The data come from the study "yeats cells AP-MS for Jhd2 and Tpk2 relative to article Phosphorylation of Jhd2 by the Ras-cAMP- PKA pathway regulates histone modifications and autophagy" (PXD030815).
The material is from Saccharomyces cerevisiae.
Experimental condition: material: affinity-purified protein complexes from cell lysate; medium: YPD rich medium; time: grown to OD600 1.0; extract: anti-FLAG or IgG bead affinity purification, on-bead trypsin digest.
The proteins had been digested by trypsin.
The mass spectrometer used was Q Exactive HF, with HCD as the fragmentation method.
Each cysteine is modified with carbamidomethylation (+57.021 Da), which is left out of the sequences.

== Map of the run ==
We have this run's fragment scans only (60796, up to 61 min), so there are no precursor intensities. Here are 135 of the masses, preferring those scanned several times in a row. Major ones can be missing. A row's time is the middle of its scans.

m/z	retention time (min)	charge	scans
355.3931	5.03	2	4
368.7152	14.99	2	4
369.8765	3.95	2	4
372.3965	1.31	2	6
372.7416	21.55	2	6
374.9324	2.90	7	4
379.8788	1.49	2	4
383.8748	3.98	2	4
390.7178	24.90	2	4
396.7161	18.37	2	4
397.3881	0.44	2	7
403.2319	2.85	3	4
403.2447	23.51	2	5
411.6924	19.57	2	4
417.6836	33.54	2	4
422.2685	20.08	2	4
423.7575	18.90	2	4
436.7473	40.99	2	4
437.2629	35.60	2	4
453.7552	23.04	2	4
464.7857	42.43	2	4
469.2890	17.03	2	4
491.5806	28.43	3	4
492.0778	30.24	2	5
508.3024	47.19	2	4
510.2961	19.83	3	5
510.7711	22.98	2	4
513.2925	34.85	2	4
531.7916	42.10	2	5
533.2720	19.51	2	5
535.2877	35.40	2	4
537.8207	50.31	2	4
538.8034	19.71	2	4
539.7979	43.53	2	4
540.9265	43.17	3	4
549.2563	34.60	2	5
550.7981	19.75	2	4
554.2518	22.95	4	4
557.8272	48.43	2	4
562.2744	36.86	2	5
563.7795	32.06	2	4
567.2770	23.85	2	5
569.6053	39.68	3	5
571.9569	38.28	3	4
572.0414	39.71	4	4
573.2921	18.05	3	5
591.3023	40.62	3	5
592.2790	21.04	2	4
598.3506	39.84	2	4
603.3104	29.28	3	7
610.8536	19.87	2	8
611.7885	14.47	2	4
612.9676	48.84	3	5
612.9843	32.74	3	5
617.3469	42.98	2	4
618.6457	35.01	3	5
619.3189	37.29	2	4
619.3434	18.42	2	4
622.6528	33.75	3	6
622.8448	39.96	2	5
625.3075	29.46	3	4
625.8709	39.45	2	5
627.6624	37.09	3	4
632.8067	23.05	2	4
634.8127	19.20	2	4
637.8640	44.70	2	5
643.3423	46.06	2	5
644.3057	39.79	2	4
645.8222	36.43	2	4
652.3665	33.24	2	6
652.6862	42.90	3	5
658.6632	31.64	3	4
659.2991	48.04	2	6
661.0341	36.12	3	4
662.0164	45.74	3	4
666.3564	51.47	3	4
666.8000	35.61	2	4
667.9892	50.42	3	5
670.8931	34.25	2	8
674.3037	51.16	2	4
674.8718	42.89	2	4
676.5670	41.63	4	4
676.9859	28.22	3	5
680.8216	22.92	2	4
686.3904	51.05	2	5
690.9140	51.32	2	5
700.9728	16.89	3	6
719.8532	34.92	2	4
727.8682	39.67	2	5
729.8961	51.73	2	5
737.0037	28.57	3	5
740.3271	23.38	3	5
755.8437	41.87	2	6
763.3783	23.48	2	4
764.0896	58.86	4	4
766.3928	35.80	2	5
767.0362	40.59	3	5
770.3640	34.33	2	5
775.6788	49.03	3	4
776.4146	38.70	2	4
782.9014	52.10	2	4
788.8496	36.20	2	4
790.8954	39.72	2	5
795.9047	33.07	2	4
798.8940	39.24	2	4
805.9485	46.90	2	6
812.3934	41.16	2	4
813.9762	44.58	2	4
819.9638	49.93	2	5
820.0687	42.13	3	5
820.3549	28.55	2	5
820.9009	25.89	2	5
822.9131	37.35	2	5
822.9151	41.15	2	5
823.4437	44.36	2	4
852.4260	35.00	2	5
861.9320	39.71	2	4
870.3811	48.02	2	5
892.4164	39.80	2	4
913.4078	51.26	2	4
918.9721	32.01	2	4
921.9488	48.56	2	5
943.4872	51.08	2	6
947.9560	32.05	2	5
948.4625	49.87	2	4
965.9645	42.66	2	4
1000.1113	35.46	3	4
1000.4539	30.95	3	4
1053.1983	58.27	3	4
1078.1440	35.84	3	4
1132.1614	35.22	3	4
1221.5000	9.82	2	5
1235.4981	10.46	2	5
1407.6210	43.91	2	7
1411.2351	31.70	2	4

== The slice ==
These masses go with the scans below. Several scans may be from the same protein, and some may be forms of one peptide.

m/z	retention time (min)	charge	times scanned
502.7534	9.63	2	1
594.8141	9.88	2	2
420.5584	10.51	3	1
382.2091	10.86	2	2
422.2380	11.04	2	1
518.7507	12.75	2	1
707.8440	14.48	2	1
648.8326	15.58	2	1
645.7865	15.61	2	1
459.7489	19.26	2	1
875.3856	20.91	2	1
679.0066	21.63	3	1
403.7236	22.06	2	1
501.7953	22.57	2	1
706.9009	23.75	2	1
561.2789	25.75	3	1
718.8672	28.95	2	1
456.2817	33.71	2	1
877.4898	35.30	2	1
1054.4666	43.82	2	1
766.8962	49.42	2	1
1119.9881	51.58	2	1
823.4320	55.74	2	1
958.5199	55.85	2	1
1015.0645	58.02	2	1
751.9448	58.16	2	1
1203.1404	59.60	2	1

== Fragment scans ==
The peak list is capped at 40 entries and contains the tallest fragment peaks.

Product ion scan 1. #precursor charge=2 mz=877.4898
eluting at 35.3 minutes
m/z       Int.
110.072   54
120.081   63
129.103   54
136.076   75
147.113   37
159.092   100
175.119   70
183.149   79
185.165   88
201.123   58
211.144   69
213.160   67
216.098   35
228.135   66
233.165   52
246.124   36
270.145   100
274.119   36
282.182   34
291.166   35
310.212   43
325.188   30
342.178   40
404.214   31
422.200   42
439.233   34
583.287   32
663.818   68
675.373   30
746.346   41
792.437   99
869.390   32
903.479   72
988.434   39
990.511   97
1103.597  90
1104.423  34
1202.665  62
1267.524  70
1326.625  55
ID: INNPIVISPTTTVGEAK
Probability: 99%
Source protein: Inosine-5'-monophosphate dehydrogenase 3 (IMD3, P50095) (or a close relative)
Peak identities: 129.10 [y1-H2O] | 147.11 [y1] | 201.12 [y2-NH3] | 228.14 [b2] | 310.21 [int(PIV)] | 325.19 [int(NPI)] | 342.18 [b3] | 404.21 [y4] | 422.20 [b4-NH3] | 439.23 [b4] | 903.48 [y9] | 990.51 [y10] | 1103.60 [y11] | 1202.67 [y12]

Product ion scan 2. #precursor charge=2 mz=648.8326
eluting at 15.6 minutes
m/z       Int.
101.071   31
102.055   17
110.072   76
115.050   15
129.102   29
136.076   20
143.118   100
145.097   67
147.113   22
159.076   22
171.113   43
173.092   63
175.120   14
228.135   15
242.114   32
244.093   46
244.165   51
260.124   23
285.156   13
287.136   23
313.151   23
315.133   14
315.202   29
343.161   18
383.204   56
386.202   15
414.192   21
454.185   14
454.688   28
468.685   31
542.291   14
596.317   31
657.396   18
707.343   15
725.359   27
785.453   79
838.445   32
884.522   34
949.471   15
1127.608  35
ID: TASAQLEGGVHNL
Probability: 99%
Source protein: Inosine-5'-monophosphate dehydrogenase 3 (IMD3, P50095) (or a close relative)
Peak identities: 101.07 [immonium Q] | 102.06 [immonium E] | 110.07 [immonium H] | 145.10 [a2] | 173.09 [b2] | 228.14 [y2-H2O] | 242.11 [b3-H2O] | 244.09 [int(EGG)] | 260.12 [b3] | 287.14 [int(SAQ)] | 313.15 [b4-H2O] | 343.16 [int(EGGV)] | 383.20 [y3] | 596.32 [y6] | 707.34 [y7-H2O] | 725.36 [y7] | 838.45 [y8] | 949.47 [y9-NH3]

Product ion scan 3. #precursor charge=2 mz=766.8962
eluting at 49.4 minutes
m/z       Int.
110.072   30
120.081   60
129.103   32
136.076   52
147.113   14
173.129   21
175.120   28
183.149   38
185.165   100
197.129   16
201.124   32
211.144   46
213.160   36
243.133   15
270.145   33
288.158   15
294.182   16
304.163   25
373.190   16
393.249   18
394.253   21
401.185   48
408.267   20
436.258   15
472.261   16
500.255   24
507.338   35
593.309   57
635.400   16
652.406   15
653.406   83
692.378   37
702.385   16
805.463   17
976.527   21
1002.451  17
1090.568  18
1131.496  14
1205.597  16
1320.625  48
ID: IVDDNGNLVSMLSR
Probability: 90%
Source protein: Inosine-5'-monophosphate dehydrogenase 3 (IMD3, P50095) (or a close relative)
Peak identities: 175.12 [y1] | 185.17 [a2] | 213.16 [b2] | 593.31 [y5] | 692.38 [y6] | 805.46 [y7] | 976.53 [y9] | 1090.57 [y10] | 1205.60 [y11] | 1320.63 [y12]

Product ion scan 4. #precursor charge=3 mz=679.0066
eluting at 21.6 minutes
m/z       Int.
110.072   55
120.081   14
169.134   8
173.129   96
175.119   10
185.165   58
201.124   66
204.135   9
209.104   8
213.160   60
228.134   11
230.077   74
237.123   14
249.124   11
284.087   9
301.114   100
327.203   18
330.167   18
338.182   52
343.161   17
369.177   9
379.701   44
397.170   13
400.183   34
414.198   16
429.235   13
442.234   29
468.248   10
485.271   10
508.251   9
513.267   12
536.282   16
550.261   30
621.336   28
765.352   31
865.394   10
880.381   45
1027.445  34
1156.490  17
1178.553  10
ID: HADALIHVVDVSGTTDAEGK
Probability: 90%
Source protein: Uncharacterized GTP-binding protein YGR210C (YGR210C, P42942)
Peak identities: 110.07 [immonium H] | 204.14 [y2] | 209.10 [b2] | 379.70 [b7^2+] | 429.24 [b8^2+] | 508.25 [b5] | 536.28 [b10^2+] | 621.34 [b6] | 865.39 [y9] | 1178.55 [y12]

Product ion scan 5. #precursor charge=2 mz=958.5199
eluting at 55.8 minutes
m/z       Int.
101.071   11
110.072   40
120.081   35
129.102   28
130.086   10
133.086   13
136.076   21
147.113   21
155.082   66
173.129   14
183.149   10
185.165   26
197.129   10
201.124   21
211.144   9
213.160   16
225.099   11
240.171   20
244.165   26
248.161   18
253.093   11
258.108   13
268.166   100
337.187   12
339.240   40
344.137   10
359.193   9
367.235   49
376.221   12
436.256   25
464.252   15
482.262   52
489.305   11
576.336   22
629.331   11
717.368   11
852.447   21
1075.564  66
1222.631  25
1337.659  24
ID: VLPGLVDFPSSEVSLQTK
Probability: 99%
Source protein: Inosine-5'-monophosphate dehydrogenase 3 (IMD3, P50095)
Peak identities: 101.07 [immonium Q] | 120.08 [immonium F] | 129.10 [y1-H2O] | 130.09 [y1-NH3] | 147.11 [y1] | 185.17 [a2] | 213.16 [b2] | 248.16 [y2] | 268.17 [int(LPG)] | 339.24 [a4] | 359.19 [y3-NH3] | 367.24 [b4] | 376.22 [y3] | 482.26 [int(PGLVD)] | 489.31 [y4] | 576.34 [y5] | 629.33 [int(PGLVDF)] | 852.45 [y16^2+] | 1075.56 [y10] | 1222.63 [y11] | 1337.66 [y12]

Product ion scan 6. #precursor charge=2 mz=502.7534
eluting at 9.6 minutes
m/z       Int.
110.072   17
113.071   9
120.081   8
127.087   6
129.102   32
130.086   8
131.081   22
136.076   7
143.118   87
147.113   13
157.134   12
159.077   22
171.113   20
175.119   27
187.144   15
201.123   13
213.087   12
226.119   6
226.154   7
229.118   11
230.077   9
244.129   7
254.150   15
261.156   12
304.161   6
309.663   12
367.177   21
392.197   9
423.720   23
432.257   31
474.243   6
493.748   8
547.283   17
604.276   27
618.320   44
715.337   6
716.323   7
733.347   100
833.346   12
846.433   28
ID: GTIDADKER
Probability: 99%
Source protein: Inosine-5'-monophosphate dehydrogenase 3 (IMD3, P50095)
Peak identities: 131.08 [a2] | 159.08 [b2] | 175.12 [y1] | 201.12 [int(ID-CO)] | 229.12 [int(ID)] | 244.13 [int(DK)] | 254.15 [b3-H2O] | 304.16 [y2] | 309.66 [y5^2+] | 367.18 [y6^2+] | 423.72 [y7^2+] | 432.26 [y3] | 474.24 [y8^2+] | 493.75 [p-H2O^2+] | 547.28 [y4] | 618.32 [y5] | 715.34 [y6-H2O] | 716.32 [y6-NH3] | 733.35 [y6] | 846.43 [y7]

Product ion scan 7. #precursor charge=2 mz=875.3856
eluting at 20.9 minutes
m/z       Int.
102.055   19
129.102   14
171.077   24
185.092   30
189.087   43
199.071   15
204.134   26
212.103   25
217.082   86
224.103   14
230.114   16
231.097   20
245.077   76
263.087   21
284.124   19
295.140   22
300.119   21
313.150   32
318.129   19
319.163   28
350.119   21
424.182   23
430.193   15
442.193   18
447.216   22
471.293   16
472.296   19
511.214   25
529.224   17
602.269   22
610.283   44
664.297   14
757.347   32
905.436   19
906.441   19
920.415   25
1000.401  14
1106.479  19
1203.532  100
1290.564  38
ID: AGTTESPGEYFYQDGK
Probability: 99%
Source protein: Inosine-5'-monophosphate dehydrogenase 3 (IMD3, P50095) (or a close relative)
Peak identities: 102.06 [immonium E] | 129.10 [y1-H2O] | 185.09 [int(SP)] | 189.09 [int(ES-CO)] | 199.07 [int(ES-H2O)] | 204.13 [y2] | 212.10 [b3-H2O] | 217.08 [int(ES)] | 230.11 [b3] | 231.10 [int(TE)] | 284.12 [int(PGE)] | 300.12 [int(TES-H2O)] | 313.15 [b4-H2O] | 318.13 [int(TES)] | 319.16 [y3] | 430.19 [y4-NH3] | 442.19 [b5-H2O] | 447.22 [y4] | 529.22 [b6-H2O] | 602.27 [y10^2+] | 610.28 [y5] | 757.35 [y6] | 920.42 [y7] | 1106.48 [y9] | 1203.53 [y10] | 1290.56 [y11]

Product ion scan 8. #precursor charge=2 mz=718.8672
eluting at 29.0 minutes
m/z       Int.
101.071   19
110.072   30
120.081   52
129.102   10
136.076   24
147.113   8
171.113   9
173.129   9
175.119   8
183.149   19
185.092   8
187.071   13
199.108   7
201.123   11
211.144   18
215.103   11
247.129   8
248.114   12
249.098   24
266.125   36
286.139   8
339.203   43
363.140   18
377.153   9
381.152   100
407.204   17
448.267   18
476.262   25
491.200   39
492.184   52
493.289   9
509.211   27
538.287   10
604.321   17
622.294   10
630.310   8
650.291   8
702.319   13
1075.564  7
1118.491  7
ID: VDFPSSEVSLQTK
Probability: 50%
Source protein: Inosine-5'-monophosphate dehydrogenase 3 (IMD3, P50095), if the peptide is right
Peak identities: 101.07 [immonium Q] | 120.08 [immonium F] | 129.10 [y1-H2O] | 147.11 [y1] | 215.10 [b2] | 538.29 [y10^2+] | 1075.56 [y10]

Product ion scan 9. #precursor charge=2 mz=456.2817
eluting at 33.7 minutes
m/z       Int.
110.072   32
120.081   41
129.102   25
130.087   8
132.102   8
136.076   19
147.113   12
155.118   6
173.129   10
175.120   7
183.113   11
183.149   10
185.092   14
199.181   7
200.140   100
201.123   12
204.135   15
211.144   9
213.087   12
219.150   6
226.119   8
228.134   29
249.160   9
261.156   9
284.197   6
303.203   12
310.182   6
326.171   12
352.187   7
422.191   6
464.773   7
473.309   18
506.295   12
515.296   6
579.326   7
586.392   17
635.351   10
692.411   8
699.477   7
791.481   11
ID: DPLIGIVGK
Probability: 99%
Source protein: Uncharacterized GTP-binding protein YGR210C (YGR210C, P42942)
Peak identities: 129.10 [y1-H2O] | 130.09 [y1-NH3] | 147.11 [y1] | 185.09 [a2] | 204.14 [y2] | 213.09 [b2] | 284.20 [int(LIG)] | 303.20 [y3] | 326.17 [b3] | 473.31 [y5] | 586.39 [y6] | 699.48 [y7]

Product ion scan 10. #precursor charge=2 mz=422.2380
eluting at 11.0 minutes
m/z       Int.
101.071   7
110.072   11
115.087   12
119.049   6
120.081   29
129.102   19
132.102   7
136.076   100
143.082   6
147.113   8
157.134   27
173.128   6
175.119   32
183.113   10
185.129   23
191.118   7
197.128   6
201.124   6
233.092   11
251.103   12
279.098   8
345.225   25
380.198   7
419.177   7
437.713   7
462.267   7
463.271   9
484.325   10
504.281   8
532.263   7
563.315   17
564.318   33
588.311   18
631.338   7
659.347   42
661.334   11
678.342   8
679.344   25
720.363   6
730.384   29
ID: IAAGADGLR
Probability: 99%
Source protein: Inosine-5'-monophosphate dehydrogenase 3 (IMD3, P50095) (or a close relative)
Peak identities: 157.13 [a2] | 175.12 [y1] | 185.13 [b2] | 345.23 [y3] | 588.31 [y6] | 659.35 [y7] | 730.38 [y8]

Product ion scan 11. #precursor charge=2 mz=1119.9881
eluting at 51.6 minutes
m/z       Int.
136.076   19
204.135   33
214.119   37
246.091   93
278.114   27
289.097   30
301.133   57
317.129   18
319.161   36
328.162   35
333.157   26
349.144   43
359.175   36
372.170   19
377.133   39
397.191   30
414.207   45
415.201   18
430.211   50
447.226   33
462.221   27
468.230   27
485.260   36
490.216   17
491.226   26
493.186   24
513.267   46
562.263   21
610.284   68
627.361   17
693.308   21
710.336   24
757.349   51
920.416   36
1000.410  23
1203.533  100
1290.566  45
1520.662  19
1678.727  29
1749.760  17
Relative to scan 7, this peptide measures about 489.20 Da heavier. The peaks in common include that scan's y2, y3, y5, y6, y7, y10 and y11.
ID: MGGMLAGTTESPGEYFYQDGK
Probability: 99%
Source protein: Inosine-5'-monophosphate dehydrogenase 3 (IMD3, P50095) (or a close relative)
Peak identities: 136.08 [immonium Y] | 204.14 [y2] | 246.09 [b3] | 319.16 [y3] | 359.18 [int(GGML)] | 377.13 [b4] | 462.22 [a5] | 490.22 [b5] | 610.28 [y5] | 757.35 [y6] | 920.42 [y7] | 1203.53 [y10] | 1290.57 [y11] | 1520.66 [y13] | 1678.73 [y15] | 1749.76 [y16]

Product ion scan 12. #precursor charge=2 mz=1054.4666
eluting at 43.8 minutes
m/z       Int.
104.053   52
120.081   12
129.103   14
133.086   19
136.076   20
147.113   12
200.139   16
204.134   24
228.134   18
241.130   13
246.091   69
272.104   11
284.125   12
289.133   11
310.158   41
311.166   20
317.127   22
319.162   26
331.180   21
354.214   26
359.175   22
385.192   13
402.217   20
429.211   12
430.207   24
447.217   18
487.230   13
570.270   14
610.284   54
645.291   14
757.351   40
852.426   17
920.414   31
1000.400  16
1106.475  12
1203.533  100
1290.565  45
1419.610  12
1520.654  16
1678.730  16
Against scan 11, the neutral mass is about 131.04 Da lighter. Shared peaks include that scan's y3, y5, y6, y7, y10, y11, y13 and y15. Moved by the same mass: scan 11's b4 to 246.09 (b3 here), b5 to 359.18 (b4 here).
ID: GGMLAGTTESPGEYFYQDGK
Probability: 99%
Source protein: Inosine-5'-monophosphate dehydrogenase 3 (IMD3, P50095) (or a close relative)
Peak identities: 104.05 [immonium M] | 120.08 [immonium F] | 129.10 [y1-H2O] | 136.08 [immonium Y] | 147.11 [y1] | 204.13 [y2] | 246.09 [b3] | 284.13 [int(PGE)] | 319.16 [y3] | 331.18 [a4] | 359.18 [b4] | 429.21 [y4-H2O] | 447.22 [y4] | 487.23 [b6] | 570.27 [b7-H2O] | 610.28 [y5] | 757.35 [y6] | 920.41 [y7] | 1106.48 [y9] | 1203.53 [y10] | 1290.57 [y11] | 1419.61 [y12] | 1520.65 [y13] | 1678.73 [y15]

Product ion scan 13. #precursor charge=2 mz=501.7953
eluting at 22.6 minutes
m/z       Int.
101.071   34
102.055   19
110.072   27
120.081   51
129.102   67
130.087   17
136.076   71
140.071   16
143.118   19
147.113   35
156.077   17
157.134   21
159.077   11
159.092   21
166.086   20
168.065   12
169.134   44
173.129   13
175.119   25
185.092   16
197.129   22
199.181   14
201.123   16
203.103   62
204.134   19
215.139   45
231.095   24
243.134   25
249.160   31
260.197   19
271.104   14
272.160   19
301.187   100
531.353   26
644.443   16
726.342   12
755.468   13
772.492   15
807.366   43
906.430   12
ID: TEQISALLK
Probability: 99%
Source protein: N-terminal acetyltransferase B complex subunit MDM20 (MDM20, Q12387)
Peak identities: 101.07 [immonium Q] | 102.06 [immonium E] | 129.10 [y1-H2O] | 130.09 [y1-NH3] | 147.11 [y1] | 203.10 [a2] | 231.10 [b2] | 260.20 [y2] | 272.16 [int(ISA)] | 531.35 [y5] | 644.44 [y6] | 755.47 [y7-NH3] | 772.49 [y7]

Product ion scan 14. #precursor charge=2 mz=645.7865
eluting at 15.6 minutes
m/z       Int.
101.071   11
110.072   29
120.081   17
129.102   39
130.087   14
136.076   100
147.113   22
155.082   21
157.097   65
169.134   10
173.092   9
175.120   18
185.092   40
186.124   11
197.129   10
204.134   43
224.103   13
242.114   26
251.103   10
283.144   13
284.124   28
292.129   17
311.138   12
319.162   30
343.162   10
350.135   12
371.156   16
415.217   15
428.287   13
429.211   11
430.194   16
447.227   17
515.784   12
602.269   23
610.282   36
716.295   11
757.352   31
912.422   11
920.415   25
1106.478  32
Against scan 7, this peptide measures about 459.20 Da lighter. The peaks in common include scan 7's y2, y3, y5, y6, y7, y9 and y10^2+.
ID: SPGEYFYQDGK
Probability: 99%
Source protein: Inosine-5'-monophosphate dehydrogenase 3 (IMD3, P50095) (or a close relative)
Peak identities: 101.07 [immonium Q] | 120.08 [immonium F] | 129.10 [y1-H2O] | 130.09 [y1-NH3] | 136.08 [immonium Y] | 147.11 [y1] | 155.08 [int(PG)] | 157.10 [a2] | 185.09 [b2] | 186.12 [y2-H2O] | 204.13 [y2] | 224.10 [b3-H2O] | 242.11 [b3] | 283.14 [int(YF-CO)] | 284.12 [int(PGE)] | 292.13 [int(YQ)] | 311.14 [int(YF)] | 319.16 [y3] | 343.16 [a4] | 350.14 [int(GEY)] | 371.16 [b4] | 429.21 [y4-H2O] | 430.19 [y4-NH3] | 602.27 [y10^2+] | 610.28 [y5] | 757.35 [y6] | 920.42 [y7] | 1106.48 [y9]

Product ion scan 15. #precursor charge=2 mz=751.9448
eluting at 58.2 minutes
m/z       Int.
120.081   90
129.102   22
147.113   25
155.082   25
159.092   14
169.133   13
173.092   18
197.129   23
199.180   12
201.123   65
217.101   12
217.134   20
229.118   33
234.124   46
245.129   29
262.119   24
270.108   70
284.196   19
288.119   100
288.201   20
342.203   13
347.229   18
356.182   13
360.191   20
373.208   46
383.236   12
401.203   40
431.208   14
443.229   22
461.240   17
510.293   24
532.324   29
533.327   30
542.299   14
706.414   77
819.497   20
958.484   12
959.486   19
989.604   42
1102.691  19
ID: ATDILGLIPVYTVK
Probability: 99%
Source protein: Uncharacterized GTP-binding protein YGR210C (YGR210C, P42942)
Peak identities: 129.10 [y1-H2O] | 147.11 [y1] | 155.08 [b2-H2O] | 169.13 [int(PV-CO)] | 173.09 [b2] | 197.13 [int(PV)] | 201.12 [int(TV)] | 229.12 [int(DI)] | 270.11 [b3-H2O] | 284.20 [int(ILG)] | 288.12 [b3] | 342.20 [int(DIL)] | 347.23 [y3] | 360.19 [int(PVY)] | 373.21 [a4] | 401.20 [b4] | 461.24 [int(PVYT)] | 510.29 [y4] | 706.41 [y6] | 819.50 [y7] | 989.60 [y9] | 1102.69 [y10]

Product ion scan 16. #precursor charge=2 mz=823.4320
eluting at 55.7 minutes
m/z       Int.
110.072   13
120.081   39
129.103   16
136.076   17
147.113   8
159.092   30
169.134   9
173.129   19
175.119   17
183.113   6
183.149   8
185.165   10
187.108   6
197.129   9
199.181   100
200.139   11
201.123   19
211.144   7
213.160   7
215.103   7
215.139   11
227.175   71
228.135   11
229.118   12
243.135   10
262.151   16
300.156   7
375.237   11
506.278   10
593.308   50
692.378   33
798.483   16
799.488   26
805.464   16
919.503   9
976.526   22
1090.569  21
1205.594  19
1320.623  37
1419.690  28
Relative to scan 3, the neutral mass is about 113.07 Da heavier. The peaks in common include that scan's y1, y5, y6, y7, y9, y10, y11 and y12.
ID: LIVDDNGNLVSMLSR
Probability: 99%
Source protein: Inosine-5'-monophosphate dehydrogenase 3 (IMD3, P50095) (or a close relative)
Peak identities: 173.13 [int(LS-CO)] | 175.12 [y1] | 183.11 [int(LS-H2O)] | 185.17 [int(IV-CO)] | 187.11 [int(VS)] | 199.18 [a2] | 200.14 [int(NL-CO)] | 201.12 [int(LS)] | 213.16 [int(IV)] | 215.10 [int(VD)] | 227.18 [b2] | 228.14 [int(NL)] | 262.15 [y2] | 375.24 [y3] | 506.28 [y4] | 593.31 [y5] | 692.38 [y6] | 805.46 [y7] | 919.50 [y8] | 976.53 [y9] | 1090.57 [y10] | 1205.59 [y11] | 1320.62 [y12] | 1419.69 [y13]

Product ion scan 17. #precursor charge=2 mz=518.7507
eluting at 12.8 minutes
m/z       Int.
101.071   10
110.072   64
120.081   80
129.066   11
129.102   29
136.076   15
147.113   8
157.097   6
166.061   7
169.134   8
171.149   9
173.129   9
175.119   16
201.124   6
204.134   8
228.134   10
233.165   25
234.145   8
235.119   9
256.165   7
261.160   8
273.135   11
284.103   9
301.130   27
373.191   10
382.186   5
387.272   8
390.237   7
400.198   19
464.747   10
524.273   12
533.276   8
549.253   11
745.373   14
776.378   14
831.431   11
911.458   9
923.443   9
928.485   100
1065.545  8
ID: SGFPVTEDGK
Probability: 80%
Source protein: Inosine-5'-monophosphate dehydrogenase 3 (IMD3, P50095) (or a close relative), if the peptide is right
Peak identities: 120.08 [immonium F] | 129.10 [y1-H2O] | 147.11 [y1] | 204.13 [y2] | 373.19 [y7^2+] | 549.25 [y5] | 745.37 [y7]

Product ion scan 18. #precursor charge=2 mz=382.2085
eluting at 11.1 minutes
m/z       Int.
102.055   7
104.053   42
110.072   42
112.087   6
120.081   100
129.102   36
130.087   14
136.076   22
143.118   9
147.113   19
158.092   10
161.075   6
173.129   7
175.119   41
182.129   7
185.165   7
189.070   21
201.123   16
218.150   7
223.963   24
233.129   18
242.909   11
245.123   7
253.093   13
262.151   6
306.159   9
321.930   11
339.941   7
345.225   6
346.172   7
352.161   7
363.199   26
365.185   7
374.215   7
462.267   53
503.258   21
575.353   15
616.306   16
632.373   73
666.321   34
ID: MGIVTSR
Probability: 99%
Source protein: Inosine-5'-monophosphate dehydrogenase 3 (IMD3, P50095)
Peak identities: 104.05 [immonium M] | 112.09 [immonium R-NH3] | 158.09 [y1-NH3] | 161.08 [a2] | 175.12 [y1] | 189.07 [b2] | 245.12 [y2-NH3] | 262.15 [y2] | 346.17 [y3-NH3] | 363.20 [y3] | 462.27 [y4] | 575.35 [y5] | 632.37 [y6]

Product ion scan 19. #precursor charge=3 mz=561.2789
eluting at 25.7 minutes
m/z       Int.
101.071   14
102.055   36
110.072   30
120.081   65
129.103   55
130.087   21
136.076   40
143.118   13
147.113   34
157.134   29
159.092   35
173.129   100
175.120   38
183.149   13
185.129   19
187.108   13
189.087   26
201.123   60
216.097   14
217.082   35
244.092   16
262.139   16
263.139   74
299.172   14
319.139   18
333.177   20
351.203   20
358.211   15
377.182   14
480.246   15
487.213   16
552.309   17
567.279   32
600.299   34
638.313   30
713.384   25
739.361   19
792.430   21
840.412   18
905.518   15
ID: KDNELLETTASFADK
Probability: 99%
Source protein: Vacuolar protein sorting-associated protein 5 (VPS5, Q92331)
Peak identities: 102.06 [immonium E] | 120.08 [immonium F] | 129.10 [y1-H2O] | 130.09 [y1-NH3] | 147.11 [y1] | 262.14 [y2] | 333.18 [y3] | 377.18 [int(ASFA)] | 480.25 [y4] | 487.21 [b4] | 567.28 [y5] | 600.30 [b5] | 638.31 [y6] | 713.38 [b6] | 739.36 [y7] | 840.41 [y8]

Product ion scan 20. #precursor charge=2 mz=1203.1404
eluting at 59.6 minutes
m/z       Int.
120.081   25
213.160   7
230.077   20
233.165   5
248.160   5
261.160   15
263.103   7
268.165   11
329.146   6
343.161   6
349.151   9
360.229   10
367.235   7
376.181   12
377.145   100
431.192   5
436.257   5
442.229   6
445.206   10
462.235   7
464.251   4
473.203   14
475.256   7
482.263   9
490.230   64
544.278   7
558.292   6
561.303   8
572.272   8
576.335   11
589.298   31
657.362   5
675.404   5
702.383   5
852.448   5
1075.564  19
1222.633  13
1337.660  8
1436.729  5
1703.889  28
Relative to scan 5, this peptide measures about 489.24 Da heavier. Shared peaks include scan 5's y2, y5, y10, y11, y12 and y16^2+.
ID: NDFLVLPGLVDFPSSEVSLQTK
Probability: 90%
Source protein: Inosine-5'-monophosphate dehydrogenase 3 (IMD3, P50095)
Peak identities: 120.08 [immonium F] | 213.16 [int(LV)] | 230.08 [b2] | 233.17 [int(FL-CO)] | 248.16 [y2] | 261.16 [int(FL)] | 263.10 [int(DF)] | 268.17 [int(LPG)] | 349.15 [a3] | 360.23 [int(FLV)] | 367.24 [int(VLPG)] | 377.15 [b3] | 462.24 [a4] | 473.20 [b4-NH3] | 475.26 [int(DFLV)] | 482.26 [int(PGLVD)] | 490.23 [b4] | 561.30 [a5] | 572.27 [b5-NH3] | 576.34 [y5] | 589.30 [b5] | 675.40 [y6] | 702.38 [b6] | 852.45 [y16^2+] | 1075.56 [y10] | 1222.63 [y11] | 1337.66 [y12] | 1436.73 [y13] | 1703.89 [y16]

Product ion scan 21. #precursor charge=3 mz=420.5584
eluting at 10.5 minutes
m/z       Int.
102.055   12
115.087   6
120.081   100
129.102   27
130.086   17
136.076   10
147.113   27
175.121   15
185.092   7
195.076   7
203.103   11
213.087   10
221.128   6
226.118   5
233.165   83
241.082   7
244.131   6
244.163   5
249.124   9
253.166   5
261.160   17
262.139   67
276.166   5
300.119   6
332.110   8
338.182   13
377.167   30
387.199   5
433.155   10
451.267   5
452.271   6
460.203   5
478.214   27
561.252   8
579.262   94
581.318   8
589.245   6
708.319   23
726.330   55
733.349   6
ID: AAIGTIDADKER
Probability: 40%
Lower-ranked matches: VPDYLLPESAR (5%)
More than one peptide fits the precursor and some of the fragments.
Source protein: Inosine-5'-monophosphate dehydrogenase 3 (IMD3, P50095), if the peptide is right
Peak identities (first sequence): 102.06 [immonium E] | 115.09 [a2] | 175.12 [y1] | 733.35 [y6]

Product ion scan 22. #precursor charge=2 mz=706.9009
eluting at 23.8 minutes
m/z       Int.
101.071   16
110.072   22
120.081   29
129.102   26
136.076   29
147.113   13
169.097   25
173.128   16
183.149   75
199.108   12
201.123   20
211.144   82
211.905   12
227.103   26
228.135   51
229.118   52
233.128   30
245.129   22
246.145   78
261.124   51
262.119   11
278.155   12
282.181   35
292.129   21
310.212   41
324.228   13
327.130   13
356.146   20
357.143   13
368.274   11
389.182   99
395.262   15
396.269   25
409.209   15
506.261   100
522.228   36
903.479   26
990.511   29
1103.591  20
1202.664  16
Compared with scan 1, this peptide measures about 341.18 Da lighter. Shared peaks include scan 1's y1, y9, y10, y11 and y12.
ID: PIVISPTTTVGEAK
Probability: 85%
Source protein: Inosine-5'-monophosphate dehydrogenase 3 (IMD3, P50095) (or a close relative)
Peak identities: 129.10 [y1-H2O] | 147.11 [y1] | 183.15 [a2] | 201.12 [y2-NH3] | 211.14 [b2] | 310.21 [b3] | 903.48 [y9] | 990.51 [y10] | 1103.59 [y11] | 1202.66 [y12]

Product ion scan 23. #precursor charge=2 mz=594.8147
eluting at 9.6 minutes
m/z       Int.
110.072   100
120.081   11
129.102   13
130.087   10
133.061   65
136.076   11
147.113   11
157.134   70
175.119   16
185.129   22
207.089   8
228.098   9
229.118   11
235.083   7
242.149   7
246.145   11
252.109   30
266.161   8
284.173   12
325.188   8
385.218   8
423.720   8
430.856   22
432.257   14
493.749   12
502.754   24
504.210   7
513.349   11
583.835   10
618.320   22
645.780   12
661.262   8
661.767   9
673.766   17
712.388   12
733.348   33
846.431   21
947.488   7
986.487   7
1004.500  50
Relative to scan 6, the neutral mass is about 184.12 Da heavier. Shared peaks include that scan's y1, y3, y5, y6, y7 and y7^2+.
ID: AIGTIDADKER
Probability: 99%
Source protein: Inosine-5'-monophosphate dehydrogenase 3 (IMD3, P50095)
Peak identities: 157.13 [a2] | 175.12 [y1] | 185.13 [b2] | 229.12 [int(ID)] | 242.15 [b3] | 325.19 [b4-H2O] | 423.72 [y7^2+] | 432.26 [y3] | 493.75 [y9-H2O^2+] | 502.75 [y9^2+] | 618.32 [y5] | 733.35 [y6] | 846.43 [y7] | 947.49 [y8] | 986.49 [y9-H2O] | 1004.50 [y9]

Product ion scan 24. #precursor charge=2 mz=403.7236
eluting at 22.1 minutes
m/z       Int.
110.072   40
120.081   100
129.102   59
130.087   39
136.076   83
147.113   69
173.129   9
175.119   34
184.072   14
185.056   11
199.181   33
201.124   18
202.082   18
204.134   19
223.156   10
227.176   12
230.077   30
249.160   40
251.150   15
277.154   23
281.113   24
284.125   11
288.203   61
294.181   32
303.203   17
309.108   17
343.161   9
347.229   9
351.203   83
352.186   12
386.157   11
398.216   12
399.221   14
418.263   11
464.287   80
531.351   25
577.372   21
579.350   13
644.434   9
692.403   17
ID: NDILGFK
Probability: 99%
Source protein: Uncharacterized GTP-binding protein YGR210C (YGR210C, P42942)
Peak identities: 120.08 [immonium F] | 129.10 [y1-H2O] | 130.09 [y1-NH3] | 147.11 [y1] | 199.18 [int(IL-CO)] | 202.08 [a2] | 227.18 [int(IL)] | 230.08 [b2] | 277.15 [y2-NH3] | 294.18 [y2] | 343.16 [b3] | 351.20 [y3] | 399.22 [int(DILG)] | 464.29 [y4] | 577.37 [y5] | 692.40 [y6]

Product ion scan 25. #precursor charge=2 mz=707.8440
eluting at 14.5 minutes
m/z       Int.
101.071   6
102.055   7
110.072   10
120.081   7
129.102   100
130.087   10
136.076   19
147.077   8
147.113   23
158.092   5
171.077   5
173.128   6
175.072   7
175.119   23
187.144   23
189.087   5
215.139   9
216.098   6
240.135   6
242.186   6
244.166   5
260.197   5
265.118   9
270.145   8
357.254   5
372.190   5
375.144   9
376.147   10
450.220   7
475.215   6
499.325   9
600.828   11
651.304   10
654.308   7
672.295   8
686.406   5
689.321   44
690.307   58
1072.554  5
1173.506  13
ID: IKDEFQGFSTDK
Probability: 90%
Source protein: Vacuolar protein sorting-associated protein 5 (VPS5, Q92331)
Peak identities: 101.07 [immonium Q] | 102.06 [immonium E] | 120.08 [immonium F] | 129.10 [y1-H2O] | 130.09 [y1-NH3] | 147.11 [y1] | 242.19 [b2] | 372.19 [b6-H2O^2+] | 450.22 [y4] | 651.30 [y11^2+] | 654.31 [y6] | 1173.51 [y10]

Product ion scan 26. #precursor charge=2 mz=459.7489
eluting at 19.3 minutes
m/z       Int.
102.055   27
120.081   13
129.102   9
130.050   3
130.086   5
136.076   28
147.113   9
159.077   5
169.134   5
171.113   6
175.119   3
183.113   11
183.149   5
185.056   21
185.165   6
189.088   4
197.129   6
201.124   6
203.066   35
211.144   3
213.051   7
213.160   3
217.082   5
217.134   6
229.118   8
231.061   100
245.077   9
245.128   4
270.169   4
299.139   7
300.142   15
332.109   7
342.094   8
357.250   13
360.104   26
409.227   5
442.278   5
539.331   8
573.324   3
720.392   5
ID: TPFTDPLK
Probability: 90%
Source protein: Vacuolar protein sorting-associated protein 5 (VPS5, Q92331)
Peak identities: 120.08 [immonium F] | 129.10 [y1-H2O] | 130.09 [y1-NH3] | 147.11 [y1] | 171.11 [a2] | 357.25 [y3] | 409.23 [y7^2+] | 573.32 [y5] | 720.39 [y6]

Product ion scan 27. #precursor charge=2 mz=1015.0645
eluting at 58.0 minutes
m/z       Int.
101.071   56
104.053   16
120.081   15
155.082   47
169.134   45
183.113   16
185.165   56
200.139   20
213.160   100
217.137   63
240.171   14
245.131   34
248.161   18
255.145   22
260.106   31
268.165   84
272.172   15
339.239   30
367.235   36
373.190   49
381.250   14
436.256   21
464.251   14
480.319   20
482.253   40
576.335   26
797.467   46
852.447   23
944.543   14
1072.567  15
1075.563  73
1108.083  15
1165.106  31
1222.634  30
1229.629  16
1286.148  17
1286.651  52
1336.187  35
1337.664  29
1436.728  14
Relative to scan 5, this peptide measures about 113.09 Da heavier. The peaks in common include scan 5's y2, y5, y10, y11, y12 and y16^2+. Moved by the same mass: that scan's b4 to 480.32 (b5 here).
ID: LVLPGLVDFPSSEVSLQTK
Probability: 99%
Source protein: Inosine-5'-monophosphate dehydrogenase 3 (IMD3, P50095)
Peak identities: 101.07 [immonium Q] | 120.08 [immonium F] | 185.17 [a2] | 213.16 [b2] | 248.16 [y2] | 268.17 [int(LPG)] | 367.24 [int(VLPG)] | 381.25 [int(LPGL)] | 480.32 [b5] | 576.34 [y5] | 852.45 [y16^2+] | 1075.56 [y10] | 1222.63 [y11] | 1337.66 [y12] | 1436.73 [y13]

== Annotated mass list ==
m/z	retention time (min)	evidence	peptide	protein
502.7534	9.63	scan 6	GTIDADKER	IMD3
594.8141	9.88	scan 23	AIGTIDADKER	IMD3
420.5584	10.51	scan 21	AAIGTIDADKER (only a guess)	IMD3, if the peptide is right
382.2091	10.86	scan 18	MGIVTSR	IMD3
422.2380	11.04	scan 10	IAAGADGLR	IMD3 (or a close relative)
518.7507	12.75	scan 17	SGFPVTEDGK (uncertain)	IMD3 (or a close relative), if the peptide is right
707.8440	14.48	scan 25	IKDEFQGFSTDK	VPS5
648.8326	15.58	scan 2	TASAQLEGGVHNL	IMD3 (or a close relative)
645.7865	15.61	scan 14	SPGEYFYQDGK	IMD3 (or a close relative)
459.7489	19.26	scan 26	TPFTDPLK	VPS5
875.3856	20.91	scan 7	AGTTESPGEYFYQDGK	IMD3 (or a close relative)
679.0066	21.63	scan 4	HADALIHVVDVSGTTDAEGK	YGR210C
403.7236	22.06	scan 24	NDILGFK	YGR210C
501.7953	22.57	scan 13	TEQISALLK	MDM20
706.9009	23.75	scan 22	PIVISPTTTVGEAK	IMD3 (or a close relative)
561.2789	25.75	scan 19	KDNELLETTASFADK	VPS5
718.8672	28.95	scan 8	VDFPSSEVSLQTK (uncertain)	IMD3, if the peptide is right
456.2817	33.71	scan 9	DPLIGIVGK	YGR210C
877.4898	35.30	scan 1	INNPIVISPTTTVGEAK	IMD3 (or a close relative)
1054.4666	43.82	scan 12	GGMLAGTTESPGEYFYQDGK	IMD3 (or a close relative)
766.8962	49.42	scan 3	IVDDNGNLVSMLSR	IMD3 (or a close relative)
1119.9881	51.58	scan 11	MGGMLAGTTESPGEYFYQDGK	IMD3 (or a close relative)
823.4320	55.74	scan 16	LIVDDNGNLVSMLSR	IMD3 (or a close relative)
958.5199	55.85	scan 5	VLPGLVDFPSSEVSLQTK	IMD3
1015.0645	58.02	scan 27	LVLPGLVDFPSSEVSLQTK	IMD3
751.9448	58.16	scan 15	ATDILGLIPVYTVK	YGR210C
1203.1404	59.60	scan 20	NDFLVLPGLVDFPSSEVSLQTK	IMD3

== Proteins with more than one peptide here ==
- Scans 1, 2, 3, 5, 6, 7, 10, 11, 12, 14, 16, 18, 20, 22, 23 and 27: 16 peptides of Inosine-5'-monophosphate dehydrogenase 3 (IMD3, P50095). These scans cover residues 40-61, 122-138, 162-168, 213-227, 253-263, 318-326, 390-410 and 502-514 of its 523 residues. 10 of the peptides could also come from a close relative. Scans 8, 17 and 21 may belong here too.
- Scans 4, 9, 15 and 24: 4 peptides of Uncharacterized GTP-binding protein YGR210C (YGR210C, P42942). These scans cover residues 4-12, 107-126, 324-337 and 399-405 of its 411 residues.
- Scans 19, 25 and 26: 3 peptides of Vacuolar protein sorting-associated protein 5 (VPS5, Q92331). These scans cover residues 43-57, 190-197 and 630-641 of its 675 residues.